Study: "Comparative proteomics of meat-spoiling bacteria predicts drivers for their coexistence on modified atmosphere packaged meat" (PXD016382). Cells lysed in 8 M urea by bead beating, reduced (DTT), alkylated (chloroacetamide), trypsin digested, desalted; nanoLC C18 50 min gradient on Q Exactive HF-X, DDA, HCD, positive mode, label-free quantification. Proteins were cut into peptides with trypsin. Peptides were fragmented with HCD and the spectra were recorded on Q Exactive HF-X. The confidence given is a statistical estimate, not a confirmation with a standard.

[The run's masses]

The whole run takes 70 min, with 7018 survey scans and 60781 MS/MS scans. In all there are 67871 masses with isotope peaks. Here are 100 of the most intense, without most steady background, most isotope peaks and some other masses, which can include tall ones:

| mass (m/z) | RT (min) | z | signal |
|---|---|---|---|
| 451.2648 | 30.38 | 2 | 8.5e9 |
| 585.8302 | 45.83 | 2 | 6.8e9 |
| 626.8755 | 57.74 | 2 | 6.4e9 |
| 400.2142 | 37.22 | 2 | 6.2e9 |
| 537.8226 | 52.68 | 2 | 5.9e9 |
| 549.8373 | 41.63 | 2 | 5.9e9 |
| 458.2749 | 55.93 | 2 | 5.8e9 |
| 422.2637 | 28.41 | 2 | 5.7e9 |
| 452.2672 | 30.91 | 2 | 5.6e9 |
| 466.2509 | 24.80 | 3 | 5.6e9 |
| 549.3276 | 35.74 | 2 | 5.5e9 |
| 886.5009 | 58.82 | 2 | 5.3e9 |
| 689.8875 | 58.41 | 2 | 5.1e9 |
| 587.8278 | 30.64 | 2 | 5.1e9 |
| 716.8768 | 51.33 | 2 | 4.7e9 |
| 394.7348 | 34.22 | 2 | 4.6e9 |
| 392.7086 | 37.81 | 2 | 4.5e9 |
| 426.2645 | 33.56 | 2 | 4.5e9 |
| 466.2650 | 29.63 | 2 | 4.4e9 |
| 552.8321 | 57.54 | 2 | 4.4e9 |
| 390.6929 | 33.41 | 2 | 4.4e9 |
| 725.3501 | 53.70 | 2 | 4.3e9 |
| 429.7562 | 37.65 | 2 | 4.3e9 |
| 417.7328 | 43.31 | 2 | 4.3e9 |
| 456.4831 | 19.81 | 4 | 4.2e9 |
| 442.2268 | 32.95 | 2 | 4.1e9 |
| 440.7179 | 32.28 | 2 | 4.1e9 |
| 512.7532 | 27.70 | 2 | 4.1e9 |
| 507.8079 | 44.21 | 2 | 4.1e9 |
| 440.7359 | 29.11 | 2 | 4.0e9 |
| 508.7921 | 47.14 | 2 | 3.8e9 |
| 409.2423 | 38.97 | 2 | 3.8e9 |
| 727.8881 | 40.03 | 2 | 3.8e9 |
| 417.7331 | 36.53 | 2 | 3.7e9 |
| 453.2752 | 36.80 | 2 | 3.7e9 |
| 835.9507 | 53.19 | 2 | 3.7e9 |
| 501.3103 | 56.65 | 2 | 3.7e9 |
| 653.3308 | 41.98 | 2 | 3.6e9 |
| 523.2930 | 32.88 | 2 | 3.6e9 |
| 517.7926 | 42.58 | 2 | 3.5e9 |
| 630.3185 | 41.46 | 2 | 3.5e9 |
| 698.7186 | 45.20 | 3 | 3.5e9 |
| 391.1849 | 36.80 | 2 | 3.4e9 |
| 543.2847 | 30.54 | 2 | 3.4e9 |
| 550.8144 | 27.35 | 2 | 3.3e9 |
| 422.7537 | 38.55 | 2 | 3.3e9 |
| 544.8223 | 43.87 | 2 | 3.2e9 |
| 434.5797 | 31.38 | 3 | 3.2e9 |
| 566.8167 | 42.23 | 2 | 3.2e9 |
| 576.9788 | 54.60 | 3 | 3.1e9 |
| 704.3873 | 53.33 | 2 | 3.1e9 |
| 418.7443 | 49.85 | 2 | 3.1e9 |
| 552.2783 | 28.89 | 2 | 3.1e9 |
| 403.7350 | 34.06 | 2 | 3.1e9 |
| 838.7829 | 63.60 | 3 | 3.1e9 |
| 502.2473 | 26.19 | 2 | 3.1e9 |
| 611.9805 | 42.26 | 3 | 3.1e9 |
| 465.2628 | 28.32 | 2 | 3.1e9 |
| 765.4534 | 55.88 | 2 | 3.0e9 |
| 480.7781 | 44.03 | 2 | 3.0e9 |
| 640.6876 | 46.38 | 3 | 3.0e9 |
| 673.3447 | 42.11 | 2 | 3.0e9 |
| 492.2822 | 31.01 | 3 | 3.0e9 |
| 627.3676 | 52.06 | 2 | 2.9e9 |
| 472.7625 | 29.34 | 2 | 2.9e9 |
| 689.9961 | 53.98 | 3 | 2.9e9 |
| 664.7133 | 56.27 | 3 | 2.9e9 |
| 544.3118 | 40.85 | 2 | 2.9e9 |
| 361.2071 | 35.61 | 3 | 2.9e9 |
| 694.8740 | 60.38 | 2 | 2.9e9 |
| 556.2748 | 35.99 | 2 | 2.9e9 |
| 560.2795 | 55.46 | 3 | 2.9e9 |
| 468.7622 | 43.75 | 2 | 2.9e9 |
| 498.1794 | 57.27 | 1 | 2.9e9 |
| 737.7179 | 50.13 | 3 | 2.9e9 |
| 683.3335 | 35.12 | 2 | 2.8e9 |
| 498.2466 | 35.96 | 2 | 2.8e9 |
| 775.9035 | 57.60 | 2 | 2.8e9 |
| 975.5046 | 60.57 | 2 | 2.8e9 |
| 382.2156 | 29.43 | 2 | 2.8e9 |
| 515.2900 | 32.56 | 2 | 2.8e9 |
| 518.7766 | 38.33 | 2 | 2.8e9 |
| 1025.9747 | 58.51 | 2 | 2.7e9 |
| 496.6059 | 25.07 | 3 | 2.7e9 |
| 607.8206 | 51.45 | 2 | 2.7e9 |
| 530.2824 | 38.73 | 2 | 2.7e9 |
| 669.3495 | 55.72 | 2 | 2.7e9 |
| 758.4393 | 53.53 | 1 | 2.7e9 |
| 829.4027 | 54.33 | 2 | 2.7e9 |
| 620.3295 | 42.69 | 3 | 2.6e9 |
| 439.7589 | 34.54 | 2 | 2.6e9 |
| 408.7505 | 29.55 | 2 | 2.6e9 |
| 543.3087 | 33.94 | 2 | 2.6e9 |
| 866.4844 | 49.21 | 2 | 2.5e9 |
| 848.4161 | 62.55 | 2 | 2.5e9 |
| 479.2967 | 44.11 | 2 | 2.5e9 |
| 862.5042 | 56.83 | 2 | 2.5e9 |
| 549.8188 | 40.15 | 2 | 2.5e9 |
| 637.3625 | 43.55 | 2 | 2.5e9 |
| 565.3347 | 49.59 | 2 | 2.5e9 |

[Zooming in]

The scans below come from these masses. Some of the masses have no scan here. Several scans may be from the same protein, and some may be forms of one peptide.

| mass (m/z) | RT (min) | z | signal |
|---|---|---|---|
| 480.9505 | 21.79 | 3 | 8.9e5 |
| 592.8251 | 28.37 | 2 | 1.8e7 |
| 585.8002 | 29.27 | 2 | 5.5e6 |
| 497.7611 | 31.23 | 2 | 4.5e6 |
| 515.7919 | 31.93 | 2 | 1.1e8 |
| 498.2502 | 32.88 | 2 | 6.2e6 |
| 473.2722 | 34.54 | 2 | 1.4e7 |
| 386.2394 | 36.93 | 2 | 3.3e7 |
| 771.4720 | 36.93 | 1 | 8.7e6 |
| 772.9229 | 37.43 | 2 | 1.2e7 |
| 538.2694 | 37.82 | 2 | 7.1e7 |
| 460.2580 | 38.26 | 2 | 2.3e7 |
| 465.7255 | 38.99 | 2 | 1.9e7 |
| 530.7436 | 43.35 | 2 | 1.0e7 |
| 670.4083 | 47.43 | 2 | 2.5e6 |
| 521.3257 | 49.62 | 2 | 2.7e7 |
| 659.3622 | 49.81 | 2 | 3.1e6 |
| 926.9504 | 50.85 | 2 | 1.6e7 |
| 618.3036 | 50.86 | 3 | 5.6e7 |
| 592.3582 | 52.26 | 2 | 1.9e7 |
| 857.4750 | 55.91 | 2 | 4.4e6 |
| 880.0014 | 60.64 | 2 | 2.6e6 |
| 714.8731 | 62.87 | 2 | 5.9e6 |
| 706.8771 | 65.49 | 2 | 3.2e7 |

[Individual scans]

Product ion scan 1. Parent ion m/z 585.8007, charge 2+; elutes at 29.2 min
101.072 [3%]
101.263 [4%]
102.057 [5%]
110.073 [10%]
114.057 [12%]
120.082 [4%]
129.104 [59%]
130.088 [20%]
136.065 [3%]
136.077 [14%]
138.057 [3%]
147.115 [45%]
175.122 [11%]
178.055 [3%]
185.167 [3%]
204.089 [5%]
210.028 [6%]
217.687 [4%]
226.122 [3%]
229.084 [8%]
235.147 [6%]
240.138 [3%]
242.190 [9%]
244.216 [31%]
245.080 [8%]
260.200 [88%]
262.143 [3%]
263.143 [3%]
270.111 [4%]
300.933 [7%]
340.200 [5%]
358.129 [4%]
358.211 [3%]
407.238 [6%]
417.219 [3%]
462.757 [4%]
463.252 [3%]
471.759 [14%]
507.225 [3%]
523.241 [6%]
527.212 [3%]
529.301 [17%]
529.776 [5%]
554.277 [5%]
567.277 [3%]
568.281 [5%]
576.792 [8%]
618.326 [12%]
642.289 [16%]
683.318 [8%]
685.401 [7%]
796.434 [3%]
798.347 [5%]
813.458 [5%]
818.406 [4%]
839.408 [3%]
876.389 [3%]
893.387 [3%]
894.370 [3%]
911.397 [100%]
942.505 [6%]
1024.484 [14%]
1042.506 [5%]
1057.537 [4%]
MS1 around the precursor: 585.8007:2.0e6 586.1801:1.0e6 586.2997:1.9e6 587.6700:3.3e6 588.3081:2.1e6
Fragment annotation: {"147.12": "y1 +K", "260.20": "y2 +L", "529.30": "y5 +PGD", "685.40": "y6 +R", "813.46": "y7 +Q", "407.24": "y7^2+", "942.51": "y8 +E", "471.76": "y8^2+", "1057.54": "y9 +D", "114.06": "b1 +[Acetyl]-A", "229.08": "b2 +D", "358.13": "b3 +E", "642.29": "b5 +QR", "911.40": "b8 +PGD", "1024.48": "b9 +L", "129.10": "y1-H2O", "130.09": "y1-NH3", "242.19": "y2-H2O", "796.43": "y7-NH3", "462.76": "y8-H2O^2+", "463.25": "y8-NH3^2+", "893.39": "b8-H2O", "894.37": "b8-NH3", "576.79": "precursor-H2O^2+", "245.08": "int(DE)", "270.11": "int(PGD)", "101.07": "imm. Q", "102.06": "imm. E"}
Suggested sequence: [Acetyl]-ADEQRPGDLK
Est. probability: 99%
From: Polysaccharide biosynthesis protein (KII88_04485, A0AB35FZ21)

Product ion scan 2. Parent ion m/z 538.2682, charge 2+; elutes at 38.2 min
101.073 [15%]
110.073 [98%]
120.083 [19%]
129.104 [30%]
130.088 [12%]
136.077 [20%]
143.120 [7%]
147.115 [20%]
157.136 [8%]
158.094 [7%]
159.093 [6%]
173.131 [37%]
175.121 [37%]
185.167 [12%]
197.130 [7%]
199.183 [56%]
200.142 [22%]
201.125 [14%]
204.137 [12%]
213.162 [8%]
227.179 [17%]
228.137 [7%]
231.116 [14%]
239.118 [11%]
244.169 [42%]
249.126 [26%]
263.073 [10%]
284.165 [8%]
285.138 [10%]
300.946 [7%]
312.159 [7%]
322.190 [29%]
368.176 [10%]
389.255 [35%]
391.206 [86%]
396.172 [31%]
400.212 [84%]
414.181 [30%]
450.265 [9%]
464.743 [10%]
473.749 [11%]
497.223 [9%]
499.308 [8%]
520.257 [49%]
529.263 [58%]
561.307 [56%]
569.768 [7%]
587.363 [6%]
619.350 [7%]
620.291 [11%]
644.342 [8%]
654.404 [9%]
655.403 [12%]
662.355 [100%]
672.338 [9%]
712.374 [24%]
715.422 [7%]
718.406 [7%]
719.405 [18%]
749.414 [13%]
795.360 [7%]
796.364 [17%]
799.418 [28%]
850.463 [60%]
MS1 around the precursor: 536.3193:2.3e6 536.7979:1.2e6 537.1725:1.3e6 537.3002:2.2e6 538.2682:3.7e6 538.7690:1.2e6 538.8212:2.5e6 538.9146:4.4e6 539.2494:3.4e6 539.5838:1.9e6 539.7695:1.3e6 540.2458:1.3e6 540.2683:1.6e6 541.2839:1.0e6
Fragment annotation: no assignments
Suggested sequence: none found

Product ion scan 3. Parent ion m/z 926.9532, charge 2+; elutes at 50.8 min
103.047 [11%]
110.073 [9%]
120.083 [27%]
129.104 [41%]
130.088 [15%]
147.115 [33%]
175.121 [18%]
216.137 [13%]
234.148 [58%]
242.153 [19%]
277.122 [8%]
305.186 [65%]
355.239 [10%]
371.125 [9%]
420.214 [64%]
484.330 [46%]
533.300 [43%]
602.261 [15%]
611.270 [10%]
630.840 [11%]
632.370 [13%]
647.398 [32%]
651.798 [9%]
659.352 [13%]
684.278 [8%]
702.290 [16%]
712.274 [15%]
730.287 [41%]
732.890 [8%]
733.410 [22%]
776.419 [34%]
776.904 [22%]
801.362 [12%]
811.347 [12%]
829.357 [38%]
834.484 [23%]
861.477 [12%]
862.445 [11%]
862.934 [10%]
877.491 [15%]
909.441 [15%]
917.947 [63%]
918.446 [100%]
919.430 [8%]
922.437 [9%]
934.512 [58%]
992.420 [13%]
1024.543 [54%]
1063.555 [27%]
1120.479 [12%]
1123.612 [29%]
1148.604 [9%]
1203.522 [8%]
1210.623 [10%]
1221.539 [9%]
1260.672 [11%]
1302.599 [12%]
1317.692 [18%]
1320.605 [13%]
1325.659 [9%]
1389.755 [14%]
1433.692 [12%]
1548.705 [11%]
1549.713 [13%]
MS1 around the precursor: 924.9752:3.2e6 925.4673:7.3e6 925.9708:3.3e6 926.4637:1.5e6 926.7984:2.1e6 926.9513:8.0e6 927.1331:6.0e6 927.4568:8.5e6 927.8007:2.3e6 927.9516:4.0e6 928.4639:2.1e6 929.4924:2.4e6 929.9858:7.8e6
Fragment annotation: {"147.12": "y1 +K", "234.15": "y2 +S", "305.19": "y3 +A", "420.21": "y4 +D", "533.30": "y5 +I", "632.37": "y6 +V", "733.41": "y7 +T", "861.48": "y8 +Q", "1024.54": "y9 +Y", "1123.61": "y10 +V", "1260.67": "y11 +H", "630.84": "y11^2+", "1317.69": "y12 +G", "659.35": "y12^2+", "732.89": "y13^2+ +F", "730.29": "b7", "829.36": "b8 +V", "992.42": "b9 +Y", "1120.48": "b10 +Q", "1221.54": "b11 +T", "611.27": "b11^2+", "1320.61": "b12 +V", "1433.69": "b13 +I", "1548.71": "b14 +D", "129.10": "y1-H2O", "130.09": "y1-NH3", "216.14": "y2-H2O", "371.13": "b4-H2O", "712.27": "b7-H2O", "811.35": "b8-H2O", "1203.52": "b11-H2O", "602.26": "b11-H2O^2+", "1302.60": "b12-H2O", "651.80": "b12-H2O^2+", "702.29": "a7", "801.36": "a8", "917.95": "precursor-H2O^2+", "110.07": "imm. H", "120.08": "imm. F", "918.45": "precursor-H2O^2+ 13C", "1549.71": "b14 13C"}
Suggested sequence: EGDSFGHVYQTVIDASK
Est. probability: 99%
From: dTDP-4-dehydrorhamnose 3,5-epimerase (C122C_0403, A0ABP2B2R7)

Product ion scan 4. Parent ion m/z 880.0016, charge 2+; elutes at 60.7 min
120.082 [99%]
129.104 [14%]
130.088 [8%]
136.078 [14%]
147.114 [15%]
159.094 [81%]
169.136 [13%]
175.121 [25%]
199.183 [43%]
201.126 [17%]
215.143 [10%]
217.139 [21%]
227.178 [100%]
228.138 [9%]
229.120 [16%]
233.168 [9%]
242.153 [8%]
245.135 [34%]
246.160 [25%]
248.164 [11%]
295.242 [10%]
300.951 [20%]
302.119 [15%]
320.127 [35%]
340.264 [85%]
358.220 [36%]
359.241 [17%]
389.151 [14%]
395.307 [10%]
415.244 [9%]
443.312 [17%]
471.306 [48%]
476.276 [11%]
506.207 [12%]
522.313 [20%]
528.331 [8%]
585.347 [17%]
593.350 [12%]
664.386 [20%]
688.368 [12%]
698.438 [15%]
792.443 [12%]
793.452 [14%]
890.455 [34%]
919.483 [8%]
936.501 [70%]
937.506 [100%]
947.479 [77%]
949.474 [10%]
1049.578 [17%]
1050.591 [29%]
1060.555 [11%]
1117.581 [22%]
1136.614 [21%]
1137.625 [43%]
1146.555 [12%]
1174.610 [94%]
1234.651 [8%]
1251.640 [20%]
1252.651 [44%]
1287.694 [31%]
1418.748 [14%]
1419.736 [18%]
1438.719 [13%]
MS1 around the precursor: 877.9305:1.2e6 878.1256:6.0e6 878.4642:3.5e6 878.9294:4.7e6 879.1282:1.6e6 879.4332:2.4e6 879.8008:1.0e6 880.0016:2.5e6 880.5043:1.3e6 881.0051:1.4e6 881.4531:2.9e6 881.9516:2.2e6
Fragment annotation: {"147.11": "y1 +K", "248.16": "y2 +T", "476.28": "y4 +DL", "890.46": "y8", "947.48": "y9 +G", "1060.56": "y10 +L", "1117.58": "y11 +G", "1174.61": "y12 +G", "1287.69": "y13 +I", "1418.75": "y14 +M", "227.18": "b2 +LI", "340.26": "b3 +I", "471.31": "b4 +M", "698.44": "b7 +IGG", "129.10": "y1-H2O", "130.09": "y1-NH3", "199.18": "a2", "443.31": "a4", "228.14": "int(IGG)", "358.22": "int(IIM)", "415.24": "int(IMIG)"}
Suggested sequence: LIIMIGGLGPTTDDLTK at M+1
Est. probability: 99%
From: Putative competence-damage inducible protein (cinA, A0AB35G1R5)

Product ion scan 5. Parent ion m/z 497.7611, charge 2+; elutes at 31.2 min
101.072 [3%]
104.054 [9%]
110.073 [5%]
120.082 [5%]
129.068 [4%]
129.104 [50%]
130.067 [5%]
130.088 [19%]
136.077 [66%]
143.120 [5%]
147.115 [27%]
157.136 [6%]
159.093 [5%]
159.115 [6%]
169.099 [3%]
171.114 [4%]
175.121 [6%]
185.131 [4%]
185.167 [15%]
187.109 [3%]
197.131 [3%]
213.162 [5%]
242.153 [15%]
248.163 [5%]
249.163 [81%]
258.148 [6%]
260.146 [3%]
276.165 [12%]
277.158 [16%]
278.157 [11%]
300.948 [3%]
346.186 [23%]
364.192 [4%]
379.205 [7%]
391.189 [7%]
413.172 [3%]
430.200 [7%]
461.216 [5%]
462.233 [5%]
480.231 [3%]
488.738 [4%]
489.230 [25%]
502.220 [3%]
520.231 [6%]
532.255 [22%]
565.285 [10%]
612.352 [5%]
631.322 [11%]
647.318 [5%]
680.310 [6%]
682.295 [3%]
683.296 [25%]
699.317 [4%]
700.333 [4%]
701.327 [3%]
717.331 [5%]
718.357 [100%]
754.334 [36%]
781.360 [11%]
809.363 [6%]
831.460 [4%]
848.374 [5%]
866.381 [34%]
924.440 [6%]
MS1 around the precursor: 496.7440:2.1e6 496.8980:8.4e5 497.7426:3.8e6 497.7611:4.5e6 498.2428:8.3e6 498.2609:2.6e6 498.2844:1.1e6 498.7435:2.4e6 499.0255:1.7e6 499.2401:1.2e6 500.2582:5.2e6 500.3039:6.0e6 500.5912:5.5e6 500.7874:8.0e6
Fragment annotation: {"175.12": "y1 +R", "346.19": "y3 +NG", "461.22": "y4 +D", "532.26": "y5 +A", "631.32": "y6 +V", "718.36": "y7 +S", "277.16": "b2 +YI", "364.19": "b3 +S", "701.33": "y7-NH3", "249.16": "a2", "143.12": "int(VA-CO)", "159.12": "int(SV-CO)", "169.10": "int(SV-H2O)", "171.11": "int(VA)", "187.11": "int(SV)", "258.15": "int(SVA)", "136.08": "imm. Y"}
Suggested sequence: YISVADNGR
Est. probability: 90%
From: dTDP-4-dehydrorhamnose 3,5-epimerase (C122C_0403, A0ABP2B2R7)

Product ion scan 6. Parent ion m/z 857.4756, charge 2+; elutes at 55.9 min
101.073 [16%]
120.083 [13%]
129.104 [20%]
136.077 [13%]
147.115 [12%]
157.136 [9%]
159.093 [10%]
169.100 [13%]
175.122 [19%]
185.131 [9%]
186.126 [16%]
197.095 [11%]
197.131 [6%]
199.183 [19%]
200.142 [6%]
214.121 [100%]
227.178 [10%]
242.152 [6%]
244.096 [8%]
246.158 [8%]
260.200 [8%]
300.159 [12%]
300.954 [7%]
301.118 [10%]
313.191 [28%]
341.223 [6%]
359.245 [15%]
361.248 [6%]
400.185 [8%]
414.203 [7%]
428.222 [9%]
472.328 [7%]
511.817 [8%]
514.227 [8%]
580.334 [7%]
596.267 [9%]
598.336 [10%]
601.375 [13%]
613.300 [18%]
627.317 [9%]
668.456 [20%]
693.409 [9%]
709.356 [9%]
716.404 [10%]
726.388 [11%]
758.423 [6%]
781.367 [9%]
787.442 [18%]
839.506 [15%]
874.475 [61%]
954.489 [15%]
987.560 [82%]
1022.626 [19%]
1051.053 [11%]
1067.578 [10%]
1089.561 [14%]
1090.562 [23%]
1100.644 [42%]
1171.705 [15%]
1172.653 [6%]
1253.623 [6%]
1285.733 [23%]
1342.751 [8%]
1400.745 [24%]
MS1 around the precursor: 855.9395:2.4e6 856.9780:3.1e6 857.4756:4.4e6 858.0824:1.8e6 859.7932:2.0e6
Fragment annotation: {"175.12": "y1 +R", "246.16": "y2 +A", "359.25": "y3 +L", "472.33": "y4 +I", "601.38": "y5 +E", "716.40": "y6 +D", "787.44": "y7 +A", "874.48": "y8 +S", "987.56": "y9 +L", "1100.64": "y10 +I", "1285.73": "y12 +GQ", "1400.75": "y13 +D", "214.12": "b2 +VN", "313.19": "b3 +V", "428.22": "b4 +D", "613.30": "b6 +GQ", "726.39": "b7 +I", "197.10": "b2-NH3", "709.36": "b7-NH3", "186.13": "a2", "157.14": "int(LA-CO)", "185.13": "int(LA)", "199.18": "int(IL-CO)", "227.18": "int(IL)", "242.15": "int(QI)", "301.12": "int(DGQ)", "400.19": "int(VDGQ)", "414.20": "int(DGQI)", "101.07": "imm. Q"}
Suggested sequence: VNVDGQILSADEILAR at M+1
Est. probability: 99%
From: Polysaccharide biosynthesis protein (KII88_04485, A0AB35FZ21)

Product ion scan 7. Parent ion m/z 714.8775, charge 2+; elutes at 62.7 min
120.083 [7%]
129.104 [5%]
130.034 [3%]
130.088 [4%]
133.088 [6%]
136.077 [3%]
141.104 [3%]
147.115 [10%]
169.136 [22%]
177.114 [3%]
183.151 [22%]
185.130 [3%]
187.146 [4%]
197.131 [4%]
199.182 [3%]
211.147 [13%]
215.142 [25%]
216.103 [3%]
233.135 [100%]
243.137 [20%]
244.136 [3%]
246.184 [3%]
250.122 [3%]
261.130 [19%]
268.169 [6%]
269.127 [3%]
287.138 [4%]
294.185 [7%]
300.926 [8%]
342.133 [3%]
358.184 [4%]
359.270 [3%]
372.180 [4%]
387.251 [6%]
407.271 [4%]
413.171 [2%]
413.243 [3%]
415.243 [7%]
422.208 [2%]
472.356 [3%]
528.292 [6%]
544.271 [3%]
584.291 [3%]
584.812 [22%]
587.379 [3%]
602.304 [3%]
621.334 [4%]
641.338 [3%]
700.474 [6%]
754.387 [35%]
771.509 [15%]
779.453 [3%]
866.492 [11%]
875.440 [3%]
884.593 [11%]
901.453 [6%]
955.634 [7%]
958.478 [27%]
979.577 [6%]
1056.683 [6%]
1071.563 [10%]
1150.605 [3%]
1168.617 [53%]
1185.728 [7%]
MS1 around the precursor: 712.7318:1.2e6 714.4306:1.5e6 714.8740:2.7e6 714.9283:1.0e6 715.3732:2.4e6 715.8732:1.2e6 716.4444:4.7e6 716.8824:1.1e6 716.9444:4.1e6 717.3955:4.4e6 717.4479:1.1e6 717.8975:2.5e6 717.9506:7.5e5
Fragment annotation: {"147.12": "y1 +K", "294.19": "y2 +F", "754.39": "y6", "958.48": "y8 +GF", "1071.56": "y9 +L", "1168.62": "y10 +P", "584.81": "y10^2+", "261.13": "b2 +M[Oxidation]L", "358.18": "b3 +P", "528.29": "b5 +LG", "901.45": "b8 +FPE", "129.10": "y1-H2O", "130.09": "y1-NH3", "1150.61": "y10-H2O", "197.13": "b2-CH4SO", "407.27": "b4-CH4SO", "233.14": "a2", "183.15": "int(LP-CO)", "211.15": "int(LP)", "268.17": "int(PLG)", "641.34": "int(PLGFPE)", "120.08": "imm. F"}
Suggested sequence: M[Oxidation]LPLGFPESFFK
Est. probability: 99%
From: a variant or close relative of dTDP-4-dehydrorhamnose 3,5-epimerase (C122C_0403, A0ABP2B2R7)
Likely co-fragmented peptide: LEETALALDLLVK/2 at m/z 714.43, with b2 243.14, y2 246.18, y3 359.27, b3 372.18, y4 472.36, b5 544.27, y5 587.38, y7 771.51, y8 884.59, y9 955.63, y10 1056.68, y11 1185.73

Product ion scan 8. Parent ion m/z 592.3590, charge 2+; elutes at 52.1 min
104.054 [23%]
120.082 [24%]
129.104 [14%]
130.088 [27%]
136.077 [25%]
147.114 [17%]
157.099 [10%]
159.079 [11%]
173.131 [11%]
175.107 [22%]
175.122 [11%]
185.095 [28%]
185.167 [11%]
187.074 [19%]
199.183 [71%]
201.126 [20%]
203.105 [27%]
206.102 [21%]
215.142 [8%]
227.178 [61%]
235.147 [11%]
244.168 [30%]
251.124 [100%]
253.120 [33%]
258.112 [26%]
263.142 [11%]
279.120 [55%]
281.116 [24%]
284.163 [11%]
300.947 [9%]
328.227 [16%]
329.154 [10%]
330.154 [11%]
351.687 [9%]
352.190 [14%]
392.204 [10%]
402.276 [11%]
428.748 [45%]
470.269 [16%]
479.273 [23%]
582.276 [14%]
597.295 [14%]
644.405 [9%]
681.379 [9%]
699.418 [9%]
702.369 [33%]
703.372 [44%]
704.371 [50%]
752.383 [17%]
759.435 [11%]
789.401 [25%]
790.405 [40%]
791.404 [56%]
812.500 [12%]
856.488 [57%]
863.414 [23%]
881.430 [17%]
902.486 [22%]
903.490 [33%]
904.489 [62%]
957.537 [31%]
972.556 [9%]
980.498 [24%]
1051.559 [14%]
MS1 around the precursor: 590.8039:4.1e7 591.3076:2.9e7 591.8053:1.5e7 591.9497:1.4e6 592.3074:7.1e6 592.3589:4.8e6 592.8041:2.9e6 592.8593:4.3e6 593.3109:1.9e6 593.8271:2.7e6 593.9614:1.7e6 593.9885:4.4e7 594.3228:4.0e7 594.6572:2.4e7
Fragment annotation: {"147.11": "y1 +K", "402.28": "y4 +AAI", "644.41": "y6 +EI", "759.44": "y7 +D", "856.49": "y8 +P", "428.75": "y8^2+", "957.54": "y9 +T", "479.27": "y9^2+", "227.18": "b2 +LL", "328.23": "b3 +T", "129.10": "y1-H2O", "130.09": "y1-NH3", "470.27": "y9-H2O^2+", "199.18": "a2", "597.30": "int(PDEIAA)"}
Suggested sequence: LLTPDEIAAIK
Est. probability: 99%
From: Polysaccharide biosynthesis protein (KII88_04485, A0AB35FZ21)

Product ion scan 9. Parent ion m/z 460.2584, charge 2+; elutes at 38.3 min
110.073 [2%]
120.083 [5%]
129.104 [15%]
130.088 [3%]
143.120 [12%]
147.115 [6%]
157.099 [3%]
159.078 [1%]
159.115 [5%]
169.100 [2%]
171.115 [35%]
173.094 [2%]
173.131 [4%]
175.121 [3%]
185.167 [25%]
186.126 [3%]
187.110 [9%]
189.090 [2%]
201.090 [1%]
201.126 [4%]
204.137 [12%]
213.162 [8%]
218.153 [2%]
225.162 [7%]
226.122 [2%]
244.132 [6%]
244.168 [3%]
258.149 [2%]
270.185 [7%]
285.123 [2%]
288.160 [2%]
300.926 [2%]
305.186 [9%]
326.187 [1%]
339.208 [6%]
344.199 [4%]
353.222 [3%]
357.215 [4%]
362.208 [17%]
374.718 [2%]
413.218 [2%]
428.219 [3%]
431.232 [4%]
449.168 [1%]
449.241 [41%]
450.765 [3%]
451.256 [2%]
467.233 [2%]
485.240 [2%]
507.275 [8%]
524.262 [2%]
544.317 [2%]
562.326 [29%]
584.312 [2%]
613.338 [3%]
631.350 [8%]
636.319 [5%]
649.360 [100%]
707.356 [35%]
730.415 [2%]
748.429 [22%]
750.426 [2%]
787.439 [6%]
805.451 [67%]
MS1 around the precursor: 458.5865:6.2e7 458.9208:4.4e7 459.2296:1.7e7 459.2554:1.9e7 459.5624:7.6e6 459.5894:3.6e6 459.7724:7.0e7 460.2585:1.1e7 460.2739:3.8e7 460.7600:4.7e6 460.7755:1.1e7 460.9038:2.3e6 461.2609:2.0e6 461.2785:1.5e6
Fragment annotation: {"175.12": "y1 +R", "507.28": "y4 +FNA", "636.32": "y5 +E", "707.36": "y6 +A", "213.16": "b2 +LV", "185.17": "a2", "451.26": "precursor-H2O^2+", "120.08": "imm. F"}
Suggested sequence: LVAEFNAR
Est. probability: 98%
From: Polysaccharide biosynthesis protein (KII88_04485, A0AB35FZ21)
Likely co-fragmented peptide: LGVSLSGTGK/2 at m/z 459.77, with y1 147.12, b2 171.12, y2 204.14, b3 270.19, y3 305.19, y4 362.21, y5 449.24, y6 562.33, y7 649.36, y8 748.43, y9 805.45

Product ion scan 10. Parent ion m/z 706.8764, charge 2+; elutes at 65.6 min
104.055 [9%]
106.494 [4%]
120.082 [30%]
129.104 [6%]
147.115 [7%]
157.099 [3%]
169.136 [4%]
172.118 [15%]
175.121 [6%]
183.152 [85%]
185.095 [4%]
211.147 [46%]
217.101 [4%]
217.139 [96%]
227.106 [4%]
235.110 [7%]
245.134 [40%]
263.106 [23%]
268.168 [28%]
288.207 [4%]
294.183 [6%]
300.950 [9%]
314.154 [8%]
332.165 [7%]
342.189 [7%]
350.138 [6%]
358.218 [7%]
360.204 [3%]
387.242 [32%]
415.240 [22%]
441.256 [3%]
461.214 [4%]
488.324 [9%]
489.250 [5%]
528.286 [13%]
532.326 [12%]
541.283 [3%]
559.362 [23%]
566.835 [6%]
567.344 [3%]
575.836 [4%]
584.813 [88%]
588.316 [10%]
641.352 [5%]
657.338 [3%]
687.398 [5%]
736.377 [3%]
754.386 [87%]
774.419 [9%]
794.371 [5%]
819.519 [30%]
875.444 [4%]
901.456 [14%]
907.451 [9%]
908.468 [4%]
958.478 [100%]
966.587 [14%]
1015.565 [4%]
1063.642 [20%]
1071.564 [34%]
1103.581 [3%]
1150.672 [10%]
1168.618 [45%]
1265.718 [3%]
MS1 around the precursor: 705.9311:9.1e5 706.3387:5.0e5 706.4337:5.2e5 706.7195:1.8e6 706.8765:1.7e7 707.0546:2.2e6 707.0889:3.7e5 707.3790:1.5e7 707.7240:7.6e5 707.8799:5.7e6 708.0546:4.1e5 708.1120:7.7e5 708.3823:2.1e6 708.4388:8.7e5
Against scan 7, the neutral mass is about 16.00 Da lighter. Recurring here: that scan's y1, y2, y6, y8, y9, y10 and y10^2+. Moved by the same mass: scan 7's b2 to 245.13, b3 to 342.19.
Fragment annotation: {"147.12": "y1 +K", "294.18": "y2 +F", "441.26": "y3 +F", "528.29": "y4 +S", "657.34": "y5 +E", "754.39": "y6 +P", "901.46": "y7 +F", "958.48": "y8 +G", "1071.56": "y9 +L", "1168.62": "y10 +P", "584.81": "y10^2+", "641.35": "y11^2+ +L", "245.13": "b2 +ML", "342.19": "b3 +P", "129.10": "y1-H2O", "736.38": "y6-H2O", "217.14": "a2", "183.15": "int(LP-CO)", "211.15": "int(LP)", "217.10": "int(SF-H2O)", "227.11": "int(PE)", "235.11": "int(SF)", "268.17": "int(PLG)", "415.24": "int(PLGF)", "104.06": "imm. M", "120.08": "imm. F"}
Suggested sequence: MLPLGFPESFFK
Est. probability: 99%
From: a variant or close relative of dTDP-4-dehydrorhamnose 3,5-epimerase (C122C_0403, A0ABP2B2R7)

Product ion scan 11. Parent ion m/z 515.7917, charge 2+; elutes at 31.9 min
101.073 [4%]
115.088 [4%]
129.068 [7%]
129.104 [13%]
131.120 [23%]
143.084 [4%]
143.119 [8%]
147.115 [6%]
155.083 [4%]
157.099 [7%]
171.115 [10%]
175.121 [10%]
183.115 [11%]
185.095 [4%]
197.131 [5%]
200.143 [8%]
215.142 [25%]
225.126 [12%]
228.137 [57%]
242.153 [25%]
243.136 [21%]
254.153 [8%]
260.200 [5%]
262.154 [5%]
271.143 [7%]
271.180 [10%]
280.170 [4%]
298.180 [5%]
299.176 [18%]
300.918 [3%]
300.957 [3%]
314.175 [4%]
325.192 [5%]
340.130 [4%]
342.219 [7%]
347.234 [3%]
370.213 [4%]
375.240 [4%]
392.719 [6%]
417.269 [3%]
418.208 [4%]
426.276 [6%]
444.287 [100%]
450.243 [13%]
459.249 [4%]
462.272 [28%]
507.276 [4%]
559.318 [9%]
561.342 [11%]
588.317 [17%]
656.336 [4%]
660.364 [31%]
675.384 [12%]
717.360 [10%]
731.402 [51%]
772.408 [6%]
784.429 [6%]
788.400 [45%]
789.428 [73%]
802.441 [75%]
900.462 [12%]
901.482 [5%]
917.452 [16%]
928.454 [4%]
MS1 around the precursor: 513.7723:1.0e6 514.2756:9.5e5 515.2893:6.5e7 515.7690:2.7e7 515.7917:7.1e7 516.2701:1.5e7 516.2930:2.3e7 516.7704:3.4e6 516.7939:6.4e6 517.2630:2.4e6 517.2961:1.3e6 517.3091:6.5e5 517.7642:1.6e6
Fragment annotation: {"175.12": "y1 +R", "262.15": "y2 +S", "375.24": "y3 +L", "462.27": "y4 +S", "561.34": "y5 +V", "675.38": "y6 +N", "789.43": "y7 +N", "459.25": "y8^2+ +Q", "242.15": "b2 +LQ", "772.41": "y7-NH3", "900.46": "y8-NH3", "450.24": "y8-H2O^2+", "225.13": "b2-NH3", "507.28": "precursor-NH3^2+", "101.07": "imm. Q"}
Suggested sequence: LQNNVSLSR
Est. probability: 99%
From: dTDP-4-dehydrorhamnose 3,5-epimerase (C122C_0403, A0ABP2B2R7)
Likely co-fragmented peptide: AGVAATDPSIK/2 at m/z 515.28, with b2 129.07, y1 147.12, b3 228.14, y2 260.20, b4 299.18, y3 347.23, b5 370.21, y4 444.29, y5 559.32, y6 660.36, y7 731.40, y8 802.44

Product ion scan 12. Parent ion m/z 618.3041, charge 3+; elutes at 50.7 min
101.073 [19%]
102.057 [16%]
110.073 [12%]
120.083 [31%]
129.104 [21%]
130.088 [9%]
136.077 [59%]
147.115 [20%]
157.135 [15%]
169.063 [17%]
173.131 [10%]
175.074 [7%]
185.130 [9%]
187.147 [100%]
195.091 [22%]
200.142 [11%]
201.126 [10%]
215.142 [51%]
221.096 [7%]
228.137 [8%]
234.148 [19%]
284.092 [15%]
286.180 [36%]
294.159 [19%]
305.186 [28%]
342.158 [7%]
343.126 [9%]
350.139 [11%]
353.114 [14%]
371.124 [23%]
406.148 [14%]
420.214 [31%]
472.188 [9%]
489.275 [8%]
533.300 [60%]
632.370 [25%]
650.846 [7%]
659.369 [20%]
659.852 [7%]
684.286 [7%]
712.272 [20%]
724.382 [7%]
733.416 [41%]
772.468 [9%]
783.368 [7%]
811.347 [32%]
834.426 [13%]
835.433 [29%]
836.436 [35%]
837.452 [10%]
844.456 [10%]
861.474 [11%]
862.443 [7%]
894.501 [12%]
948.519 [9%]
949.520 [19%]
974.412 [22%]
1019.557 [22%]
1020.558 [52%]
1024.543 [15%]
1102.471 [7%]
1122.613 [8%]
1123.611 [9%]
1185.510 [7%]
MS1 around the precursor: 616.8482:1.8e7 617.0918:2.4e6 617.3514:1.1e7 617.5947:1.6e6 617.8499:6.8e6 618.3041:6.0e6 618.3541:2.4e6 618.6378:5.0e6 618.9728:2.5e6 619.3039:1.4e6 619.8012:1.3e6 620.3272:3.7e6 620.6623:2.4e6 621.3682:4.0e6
Same neutral mass as scan 3, in a different charge state and at about the same time. The peaks in common include scan 3's y3, y4, y5, y6, y7, y8, y9 and y10.
Fragment annotation: {"147.12": "y1 +K", "234.15": "y2 +S", "305.19": "y3 +A", "420.21": "y4 +D", "533.30": "y5 +I", "632.37": "y6 +V", "733.42": "y7 +T", "861.47": "y8 +Q", "1024.54": "y9 +Y", "1123.61": "y10 +V", "129.10": "y1-H2O", "130.09": "y1-NH3", "844.46": "y8-NH3", "169.06": "b2-H2O", "284.09": "b3-H2O", "371.12": "b4-H2O", "712.27": "b7-H2O", "811.35": "b8-H2O", "974.41": "b9-H2O", "1102.47": "b10-H2O", "102.06": "a1", "173.13": "int(TV-CO)", "195.09": "int(GH)", "201.13": "int(TV)", "294.16": "int(GHV)", "342.16": "int(FGH)", "350.14": "int(DSF)", "101.07": "imm. Q", "110.07": "imm. H", "120.08": "imm. F", "136.08": "imm. Y"}
Suggested sequence: EGDSFGHVYQTVIDASK
Est. probability: 99%
From: dTDP-4-dehydrorhamnose 3,5-epimerase (C122C_0403, A0ABP2B2R7)

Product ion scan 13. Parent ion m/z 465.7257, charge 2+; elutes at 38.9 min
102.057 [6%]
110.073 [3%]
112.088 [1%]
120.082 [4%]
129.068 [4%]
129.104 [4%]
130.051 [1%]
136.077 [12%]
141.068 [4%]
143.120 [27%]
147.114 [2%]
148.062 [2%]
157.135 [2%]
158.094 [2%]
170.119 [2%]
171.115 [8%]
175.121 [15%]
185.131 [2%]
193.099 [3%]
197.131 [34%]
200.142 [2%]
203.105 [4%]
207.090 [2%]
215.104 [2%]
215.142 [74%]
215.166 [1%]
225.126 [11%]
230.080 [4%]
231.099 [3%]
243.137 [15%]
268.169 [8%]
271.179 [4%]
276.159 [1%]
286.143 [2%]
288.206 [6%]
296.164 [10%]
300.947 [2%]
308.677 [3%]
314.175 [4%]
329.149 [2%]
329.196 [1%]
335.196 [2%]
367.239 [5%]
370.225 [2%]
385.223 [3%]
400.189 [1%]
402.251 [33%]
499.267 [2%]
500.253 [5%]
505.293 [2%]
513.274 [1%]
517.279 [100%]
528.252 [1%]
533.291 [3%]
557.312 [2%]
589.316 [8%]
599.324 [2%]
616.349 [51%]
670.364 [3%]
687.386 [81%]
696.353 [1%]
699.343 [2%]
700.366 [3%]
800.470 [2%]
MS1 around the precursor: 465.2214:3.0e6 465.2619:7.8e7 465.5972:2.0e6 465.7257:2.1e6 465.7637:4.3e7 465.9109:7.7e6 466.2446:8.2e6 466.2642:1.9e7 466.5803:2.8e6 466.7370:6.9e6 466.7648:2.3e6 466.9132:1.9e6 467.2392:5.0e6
Fragment annotation: no assignments
Suggested sequence: not identified

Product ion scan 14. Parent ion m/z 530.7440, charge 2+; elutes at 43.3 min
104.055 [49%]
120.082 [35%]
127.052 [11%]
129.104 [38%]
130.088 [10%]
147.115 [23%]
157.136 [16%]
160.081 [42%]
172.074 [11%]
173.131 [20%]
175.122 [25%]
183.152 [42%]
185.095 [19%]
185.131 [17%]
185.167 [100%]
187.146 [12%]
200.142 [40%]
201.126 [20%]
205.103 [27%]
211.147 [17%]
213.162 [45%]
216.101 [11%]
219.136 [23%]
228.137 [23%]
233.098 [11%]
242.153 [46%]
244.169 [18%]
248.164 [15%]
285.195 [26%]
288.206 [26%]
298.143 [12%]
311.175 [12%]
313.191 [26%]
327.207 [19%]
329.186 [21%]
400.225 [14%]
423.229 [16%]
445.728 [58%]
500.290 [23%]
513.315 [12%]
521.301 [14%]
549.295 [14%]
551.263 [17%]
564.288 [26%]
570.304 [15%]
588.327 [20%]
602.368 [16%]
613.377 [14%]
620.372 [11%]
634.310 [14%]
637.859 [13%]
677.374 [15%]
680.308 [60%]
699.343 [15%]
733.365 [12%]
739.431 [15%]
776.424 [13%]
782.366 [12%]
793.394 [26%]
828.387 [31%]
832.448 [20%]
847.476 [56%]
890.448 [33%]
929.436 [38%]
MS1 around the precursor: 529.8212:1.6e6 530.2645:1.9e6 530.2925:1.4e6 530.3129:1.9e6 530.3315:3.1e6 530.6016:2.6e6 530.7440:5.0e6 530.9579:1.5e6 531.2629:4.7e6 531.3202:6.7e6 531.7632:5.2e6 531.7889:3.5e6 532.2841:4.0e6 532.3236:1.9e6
Fragment annotation: {"147.12": "y1 +K", "423.23": "y3 +FE", "570.30": "y4 +F", "699.34": "y5 +E", "828.39": "y6 +E", "929.44": "y7 +T", "233.10": "b2 +MT", "129.10": "y1-H2O", "130.09": "y1-NH3", "205.10": "a2", "104.06": "imm. M", "120.08": "imm. F"}
Suggested sequence: MTEEFFEK
Est. probability: 99%
From: a variant or close relative of dTDP-4-dehydrorhamnose 3,5-epimerase (C122C_0403, A0ABP2B2R7)

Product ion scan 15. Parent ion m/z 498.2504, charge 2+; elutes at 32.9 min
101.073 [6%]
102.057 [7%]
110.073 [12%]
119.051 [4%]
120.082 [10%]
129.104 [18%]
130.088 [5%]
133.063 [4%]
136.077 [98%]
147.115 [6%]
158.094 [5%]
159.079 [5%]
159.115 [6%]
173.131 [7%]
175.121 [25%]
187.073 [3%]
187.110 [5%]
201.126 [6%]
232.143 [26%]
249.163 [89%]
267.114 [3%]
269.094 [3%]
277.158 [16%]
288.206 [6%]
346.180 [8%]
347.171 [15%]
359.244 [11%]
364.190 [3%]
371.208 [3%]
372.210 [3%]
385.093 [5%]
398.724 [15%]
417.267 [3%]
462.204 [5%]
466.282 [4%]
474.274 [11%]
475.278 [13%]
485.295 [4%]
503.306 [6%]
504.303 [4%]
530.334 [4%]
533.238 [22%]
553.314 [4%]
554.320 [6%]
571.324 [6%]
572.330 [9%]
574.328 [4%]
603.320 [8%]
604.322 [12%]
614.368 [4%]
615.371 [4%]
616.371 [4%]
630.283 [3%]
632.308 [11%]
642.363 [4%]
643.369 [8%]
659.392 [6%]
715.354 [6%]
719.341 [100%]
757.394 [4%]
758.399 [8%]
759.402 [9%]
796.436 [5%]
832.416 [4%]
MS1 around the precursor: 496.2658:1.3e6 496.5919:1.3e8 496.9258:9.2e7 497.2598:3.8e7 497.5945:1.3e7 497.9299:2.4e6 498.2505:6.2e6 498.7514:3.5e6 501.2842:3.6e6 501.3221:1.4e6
Against scan 5, the neutral mass is about 0.98 Da heavier. The peaks in common include that scan's b2, b3 and y1. Shifted by that mass: scan 5's y3 to 347.17, y4 to 462.20, y5 to 533.24, y6 to 632.31, y7 to 719.34.
Fragment annotation: {"175.12": "y1 +R", "232.14": "y2 +G", "347.17": "y3 +N[Deamidated]", "462.20": "y4 +D", "533.24": "y5 +A", "632.31": "y6 +V", "719.34": "y7 +S", "277.16": "b2 +YI", "364.19": "b3 +S", "158.09": "y1-NH3", "346.18": "b3-H2O", "249.16": "a2", "159.08": "int(AD-CO)", "159.12": "int(SV-CO)", "173.13": "int(IS-CO)", "187.07": "int(AD)", "187.11": "int(SV)", "201.13": "int(IS)", "136.08": "imm. Y"}
Suggested sequence: YISVADN[Deamidated]GR
Est. probability: 99%
From: dTDP-4-dehydrorhamnose 3,5-epimerase (C122C_0403, A0ABP2B2R7)

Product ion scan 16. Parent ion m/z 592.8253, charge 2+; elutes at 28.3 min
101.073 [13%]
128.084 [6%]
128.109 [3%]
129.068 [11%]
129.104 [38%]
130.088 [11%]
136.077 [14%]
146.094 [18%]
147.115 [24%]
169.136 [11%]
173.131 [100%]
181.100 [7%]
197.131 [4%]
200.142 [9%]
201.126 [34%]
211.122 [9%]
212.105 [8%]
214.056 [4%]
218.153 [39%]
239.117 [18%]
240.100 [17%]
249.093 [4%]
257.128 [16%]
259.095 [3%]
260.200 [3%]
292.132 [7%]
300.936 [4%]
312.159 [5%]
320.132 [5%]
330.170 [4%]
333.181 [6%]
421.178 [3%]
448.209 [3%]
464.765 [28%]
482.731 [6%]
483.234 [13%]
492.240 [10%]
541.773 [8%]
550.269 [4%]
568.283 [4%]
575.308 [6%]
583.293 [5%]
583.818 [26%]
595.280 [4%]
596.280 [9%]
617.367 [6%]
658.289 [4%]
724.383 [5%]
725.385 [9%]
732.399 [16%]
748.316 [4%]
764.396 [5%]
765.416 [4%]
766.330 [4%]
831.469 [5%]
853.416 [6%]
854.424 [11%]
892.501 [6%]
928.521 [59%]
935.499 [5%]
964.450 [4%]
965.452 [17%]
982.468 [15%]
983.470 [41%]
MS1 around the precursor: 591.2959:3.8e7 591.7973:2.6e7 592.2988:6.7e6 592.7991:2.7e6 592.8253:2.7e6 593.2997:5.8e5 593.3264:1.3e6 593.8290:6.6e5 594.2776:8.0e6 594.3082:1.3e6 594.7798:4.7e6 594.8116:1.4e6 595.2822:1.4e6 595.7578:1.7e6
Fragment annotation: {"147.12": "y1 +K", "260.20": "y2 +L", "617.37": "y5 +QQT", "732.40": "y6 +D", "831.47": "y7 +V", "928.52": "y8 +P", "464.77": "y8^2+", "257.13": "b2 +QQ", "568.28": "b5 +PVD", "129.10": "y1-H2O", "130.09": "y1-NH3", "239.12": "b2-H2O", "240.10": "b2-NH3", "550.27": "b5-H2O", "101.07": "a1", "583.82": "precursor-H2O^2+", "312.16": "int(PVD)"}
Suggested sequence: QQPVDQQTLK
Est. probability: 99%
From: Polysaccharide biosynthesis protein (KII88_04485, A0AB35FZ21)

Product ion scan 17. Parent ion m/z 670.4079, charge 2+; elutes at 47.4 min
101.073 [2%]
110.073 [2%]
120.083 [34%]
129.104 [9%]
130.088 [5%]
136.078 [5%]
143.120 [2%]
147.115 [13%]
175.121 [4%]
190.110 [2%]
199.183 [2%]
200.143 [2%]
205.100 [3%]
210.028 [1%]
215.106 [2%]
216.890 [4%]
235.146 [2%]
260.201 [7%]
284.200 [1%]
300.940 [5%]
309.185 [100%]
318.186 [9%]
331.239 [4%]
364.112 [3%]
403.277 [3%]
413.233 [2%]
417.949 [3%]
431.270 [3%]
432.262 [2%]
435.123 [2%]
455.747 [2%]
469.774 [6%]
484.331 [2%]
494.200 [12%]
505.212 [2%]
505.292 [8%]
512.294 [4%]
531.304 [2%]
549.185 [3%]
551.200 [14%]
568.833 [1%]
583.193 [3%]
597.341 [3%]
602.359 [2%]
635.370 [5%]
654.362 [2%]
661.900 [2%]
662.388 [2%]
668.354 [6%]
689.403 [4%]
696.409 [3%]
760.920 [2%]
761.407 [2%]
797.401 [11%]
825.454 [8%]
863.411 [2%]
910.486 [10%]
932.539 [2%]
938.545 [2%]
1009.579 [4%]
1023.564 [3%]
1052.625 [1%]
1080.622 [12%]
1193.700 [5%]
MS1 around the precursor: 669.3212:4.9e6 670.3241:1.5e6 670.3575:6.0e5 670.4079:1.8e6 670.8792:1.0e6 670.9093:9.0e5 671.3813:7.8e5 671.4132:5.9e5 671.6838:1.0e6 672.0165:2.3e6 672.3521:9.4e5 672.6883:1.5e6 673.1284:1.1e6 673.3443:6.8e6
Fragment annotation: {"147.12": "y1 +K", "260.20": "y2 +I", "331.24": "y3 +A", "484.33": "b4", "696.41": "b6 +PD", "825.45": "b7 +E", "413.23": "b7^2+", "938.55": "b8 +I", "469.77": "b8^2+", "1009.58": "b9 +A", "505.29": "b9^2+", "1080.62": "b10 +A", "1193.70": "b11 +I", "129.10": "y1-H2O", "130.09": "y1-NH3", "1052.63": "y10-H2O", "661.90": "precursor-NH3^2+"}
Suggested sequence: RLLTPDEIAAIK
Est. probability: 99%
From: Polysaccharide biosynthesis protein (KII88_04485, A0AB35FZ21)

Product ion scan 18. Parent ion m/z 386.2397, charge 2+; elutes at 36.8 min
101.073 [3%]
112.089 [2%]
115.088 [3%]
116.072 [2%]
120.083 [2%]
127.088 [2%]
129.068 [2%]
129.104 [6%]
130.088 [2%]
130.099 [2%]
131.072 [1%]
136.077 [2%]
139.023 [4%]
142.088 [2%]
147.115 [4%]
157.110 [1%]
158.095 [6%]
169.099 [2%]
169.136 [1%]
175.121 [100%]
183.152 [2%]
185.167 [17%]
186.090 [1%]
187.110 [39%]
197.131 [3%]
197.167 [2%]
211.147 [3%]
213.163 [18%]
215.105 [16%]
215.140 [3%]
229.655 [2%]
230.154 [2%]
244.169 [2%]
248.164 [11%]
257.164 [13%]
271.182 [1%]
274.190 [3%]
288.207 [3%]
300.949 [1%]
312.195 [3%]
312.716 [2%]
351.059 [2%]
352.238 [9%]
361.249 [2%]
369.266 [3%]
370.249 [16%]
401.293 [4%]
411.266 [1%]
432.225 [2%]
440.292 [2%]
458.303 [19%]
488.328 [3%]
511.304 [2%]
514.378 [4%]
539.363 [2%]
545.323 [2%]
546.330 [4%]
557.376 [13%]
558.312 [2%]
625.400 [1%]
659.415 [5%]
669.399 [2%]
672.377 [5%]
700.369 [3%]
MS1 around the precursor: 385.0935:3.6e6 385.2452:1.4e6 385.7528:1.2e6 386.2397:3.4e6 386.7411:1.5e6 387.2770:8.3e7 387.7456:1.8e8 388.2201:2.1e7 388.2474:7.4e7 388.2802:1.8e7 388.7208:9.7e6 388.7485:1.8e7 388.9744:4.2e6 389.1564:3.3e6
Fragment annotation: {"147.12": "y1 +K", "248.16": "y2 +T", "361.25": "y3 +L", "458.30": "y4 +P", "229.66": "y4^2+", "557.38": "y5 +V", "215.11": "b2 +DV", "129.10": "y1-H2O", "130.09": "y1-NH3", "230.15": "y2-H2O", "440.29": "y4-H2O", "539.36": "y5-H2O", "187.11": "a2", "312.20": "int(PLT)", "411.27": "int(VPLT)"}
Suggested sequence: DVVPLTK
Est. probability: 99%
From: dTDP-4-dehydrorhamnose 3,5-epimerase (C122C_0403, A0ABP2B2R7)

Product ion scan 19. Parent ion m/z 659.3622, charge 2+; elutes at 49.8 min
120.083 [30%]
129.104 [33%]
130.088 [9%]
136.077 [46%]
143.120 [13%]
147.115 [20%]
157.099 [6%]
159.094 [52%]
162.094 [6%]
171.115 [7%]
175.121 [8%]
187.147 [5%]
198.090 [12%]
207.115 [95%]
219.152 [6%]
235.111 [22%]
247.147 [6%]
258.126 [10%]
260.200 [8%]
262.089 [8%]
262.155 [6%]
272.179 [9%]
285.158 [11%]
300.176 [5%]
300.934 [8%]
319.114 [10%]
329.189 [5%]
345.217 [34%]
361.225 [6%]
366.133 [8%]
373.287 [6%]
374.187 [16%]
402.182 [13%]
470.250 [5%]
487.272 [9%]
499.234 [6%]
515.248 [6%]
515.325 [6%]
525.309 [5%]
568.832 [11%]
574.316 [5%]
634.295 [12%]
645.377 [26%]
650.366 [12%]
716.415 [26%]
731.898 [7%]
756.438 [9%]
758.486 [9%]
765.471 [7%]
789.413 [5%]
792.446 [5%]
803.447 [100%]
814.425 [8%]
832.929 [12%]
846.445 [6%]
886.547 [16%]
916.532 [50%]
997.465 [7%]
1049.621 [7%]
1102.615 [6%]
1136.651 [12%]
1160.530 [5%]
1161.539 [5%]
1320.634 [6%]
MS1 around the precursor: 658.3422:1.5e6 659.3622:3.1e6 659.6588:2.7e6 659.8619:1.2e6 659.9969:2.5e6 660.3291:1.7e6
Fragment annotation: {"175.12": "y1 +R", "262.16": "y2 +S", "361.23": "y3 +V", "645.38": "y6 +GNI", "716.42": "y7 +A", "803.45": "y8 +S", "916.53": "y9 +L", "1102.62": "y10 +W", "402.18": "b4", "198.09": "b3-H2O", "374.19": "a4", "329.19": "int(LSAG)", "159.09": "imm. W"}
Suggested sequence: GSAWLSAGNIVSR
Est. probability: 90%
From: Polysaccharide biosynthesis protein (KII88_04485, A0AB35FZ21)
Likely co-fragmented peptide: GINM[Oxidation]GAANSILIK/2 at m/z 659.37, with y1 147.12, b2 171.12, y2 260.20, b3 285.16, y3 373.29, y7 758.49, y9 886.55

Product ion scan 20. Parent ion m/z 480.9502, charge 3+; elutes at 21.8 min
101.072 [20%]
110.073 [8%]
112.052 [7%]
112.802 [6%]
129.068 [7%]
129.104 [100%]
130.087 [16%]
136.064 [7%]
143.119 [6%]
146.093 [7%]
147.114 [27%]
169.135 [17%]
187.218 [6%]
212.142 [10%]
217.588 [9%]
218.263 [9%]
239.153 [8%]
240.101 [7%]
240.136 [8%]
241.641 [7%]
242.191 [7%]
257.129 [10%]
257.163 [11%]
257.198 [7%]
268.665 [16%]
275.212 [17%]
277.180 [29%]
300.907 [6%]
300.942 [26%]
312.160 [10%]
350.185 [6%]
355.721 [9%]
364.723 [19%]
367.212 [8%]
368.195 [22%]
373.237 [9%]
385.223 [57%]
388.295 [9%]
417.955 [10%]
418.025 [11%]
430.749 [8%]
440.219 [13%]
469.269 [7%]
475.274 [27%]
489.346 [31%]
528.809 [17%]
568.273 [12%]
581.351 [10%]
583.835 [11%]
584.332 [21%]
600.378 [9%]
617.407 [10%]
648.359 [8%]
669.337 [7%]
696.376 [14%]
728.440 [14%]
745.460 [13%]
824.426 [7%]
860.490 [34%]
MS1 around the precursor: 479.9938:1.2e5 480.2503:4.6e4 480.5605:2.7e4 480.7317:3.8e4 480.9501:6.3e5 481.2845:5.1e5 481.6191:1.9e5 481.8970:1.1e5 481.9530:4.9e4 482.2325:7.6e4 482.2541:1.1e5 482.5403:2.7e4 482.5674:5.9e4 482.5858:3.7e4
Fragment annotation: {"147.11": "y1 +K", "275.21": "y2 +K", "388.30": "y3 +L", "489.35": "y4 +T", "617.41": "y5 +Q", "745.46": "y6 +Q", "373.24": "y6^2+", "860.49": "y7 +D", "430.75": "y7^2+", "528.81": "y9^2+ +PV", "257.16": "b2 +KQ", "385.22": "b3 +Q", "241.64": "b4^2+ +P", "581.35": "b5 +V", "696.38": "b6 +D", "824.43": "b7 +Q", "129.10": "y1-H2O", "130.09": "y1-NH3", "257.20": "y2-H2O", "600.38": "y5-NH3", "728.44": "y6-NH3", "364.72": "y6-NH3^2+", "583.84": "y10-H2O^2+", "584.33": "y10-NH3^2+", "648.36": "y11-NH3^2+", "239.15": "b2-H2O", "240.14": "b2-NH3", "367.21": "b3-H2O", "368.20": "b3-NH3", "475.27": "precursor-NH3^3+", "257.13": "int(QQ)", "312.16": "int(PVD)", "440.22": "int(QPVD)", "101.07": "imm. Q"}
Suggested sequence: KQQPVDQQTLKK
Est. probability: 99%
From: Polysaccharide biosynthesis protein (KII88_04485, A0AB35FZ21)

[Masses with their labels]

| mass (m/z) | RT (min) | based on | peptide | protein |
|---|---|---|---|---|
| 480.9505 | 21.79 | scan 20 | KQQPVDQQTLKK | Polysaccharide biosynthesis protein (A0AB35FZ21) |
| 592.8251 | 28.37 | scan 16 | QQPVDQQTLK | Polysaccharide biosynthesis protein (A0AB35FZ21) |
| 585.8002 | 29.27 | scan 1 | [Acetyl]-ADEQRPGDLK | Polysaccharide biosynthesis protein (A0AB35FZ21) |
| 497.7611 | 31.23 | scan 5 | YISVADNGR | dTDP-4-dehydrorhamnose 3,5-epimerase (A0ABP2B2R7) |
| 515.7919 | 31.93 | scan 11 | LQNNVSLSR | dTDP-4-dehydrorhamnose 3,5-epimerase (A0ABP2B2R7) |
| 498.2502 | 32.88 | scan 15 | YISVADN[Deamidated]GR | dTDP-4-dehydrorhamnose 3,5-epimerase (A0ABP2B2R7) |
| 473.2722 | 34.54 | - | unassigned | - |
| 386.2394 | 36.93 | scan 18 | DVVPLTK | dTDP-4-dehydrorhamnose 3,5-epimerase (A0ABP2B2R7) |
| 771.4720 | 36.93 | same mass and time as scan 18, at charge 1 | DVVPLTK | dTDP-4-dehydrorhamnose 3,5-epimerase (A0ABP2B2R7) |
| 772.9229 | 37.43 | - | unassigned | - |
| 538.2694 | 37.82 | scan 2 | unassigned | - |
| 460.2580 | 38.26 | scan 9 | LVAEFNAR | Polysaccharide biosynthesis protein (A0AB35FZ21) |
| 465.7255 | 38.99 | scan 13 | unassigned | - |
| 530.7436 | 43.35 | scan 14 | MTEEFFEK | a variant or close relative of dTDP-4-dehydrorhamnose 3,5-epimerase (A0ABP2B2R7) |
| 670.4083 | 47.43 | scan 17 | RLLTPDEIAAIK | Polysaccharide biosynthesis protein (A0AB35FZ21) |
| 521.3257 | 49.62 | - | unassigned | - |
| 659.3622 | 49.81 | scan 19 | GSAWLSAGNIVSR | Polysaccharide biosynthesis protein (A0AB35FZ21) |
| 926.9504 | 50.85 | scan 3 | EGDSFGHVYQTVIDASK | dTDP-4-dehydrorhamnose 3,5-epimerase (A0ABP2B2R7) |
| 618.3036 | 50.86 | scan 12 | EGDSFGHVYQTVIDASK | dTDP-4-dehydrorhamnose 3,5-epimerase (A0ABP2B2R7) |
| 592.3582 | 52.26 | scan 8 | LLTPDEIAAIK | Polysaccharide biosynthesis protein (A0AB35FZ21) |
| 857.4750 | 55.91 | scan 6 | VNVDGQILSADEILAR at M+1 | Polysaccharide biosynthesis protein (A0AB35FZ21) |
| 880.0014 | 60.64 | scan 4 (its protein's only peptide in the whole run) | LIIMIGGLGPTTDDLTK at M+1 | cinA (rests on one peptide) |
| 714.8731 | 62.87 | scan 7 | M[Oxidation]LPLGFPESFFK | a variant or close relative of dTDP-4-dehydrorhamnose 3,5-epimerase (A0ABP2B2R7) |
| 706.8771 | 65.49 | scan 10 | MLPLGFPESFFK | a variant or close relative of dTDP-4-dehydrorhamnose 3,5-epimerase (A0ABP2B2R7) |

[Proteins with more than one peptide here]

- Scans 1, 6, 8, 9, 16, 17, 19 and 20: 8 peptides of Polysaccharide biosynthesis protein (KII88_04485, A0AB35FZ21). These scans cover residues 2-11, 20-35, 43-66, 116-128 and 178-185 of its 645 residues.
- Scans 3, 5, 7, 10, 11, 12, 14, 15 and 18: 6 peptides of dTDP-4-dehydrorhamnose 3,5-epimerase (C122C_0403, A0ABP2B2R7) or of its close relatives.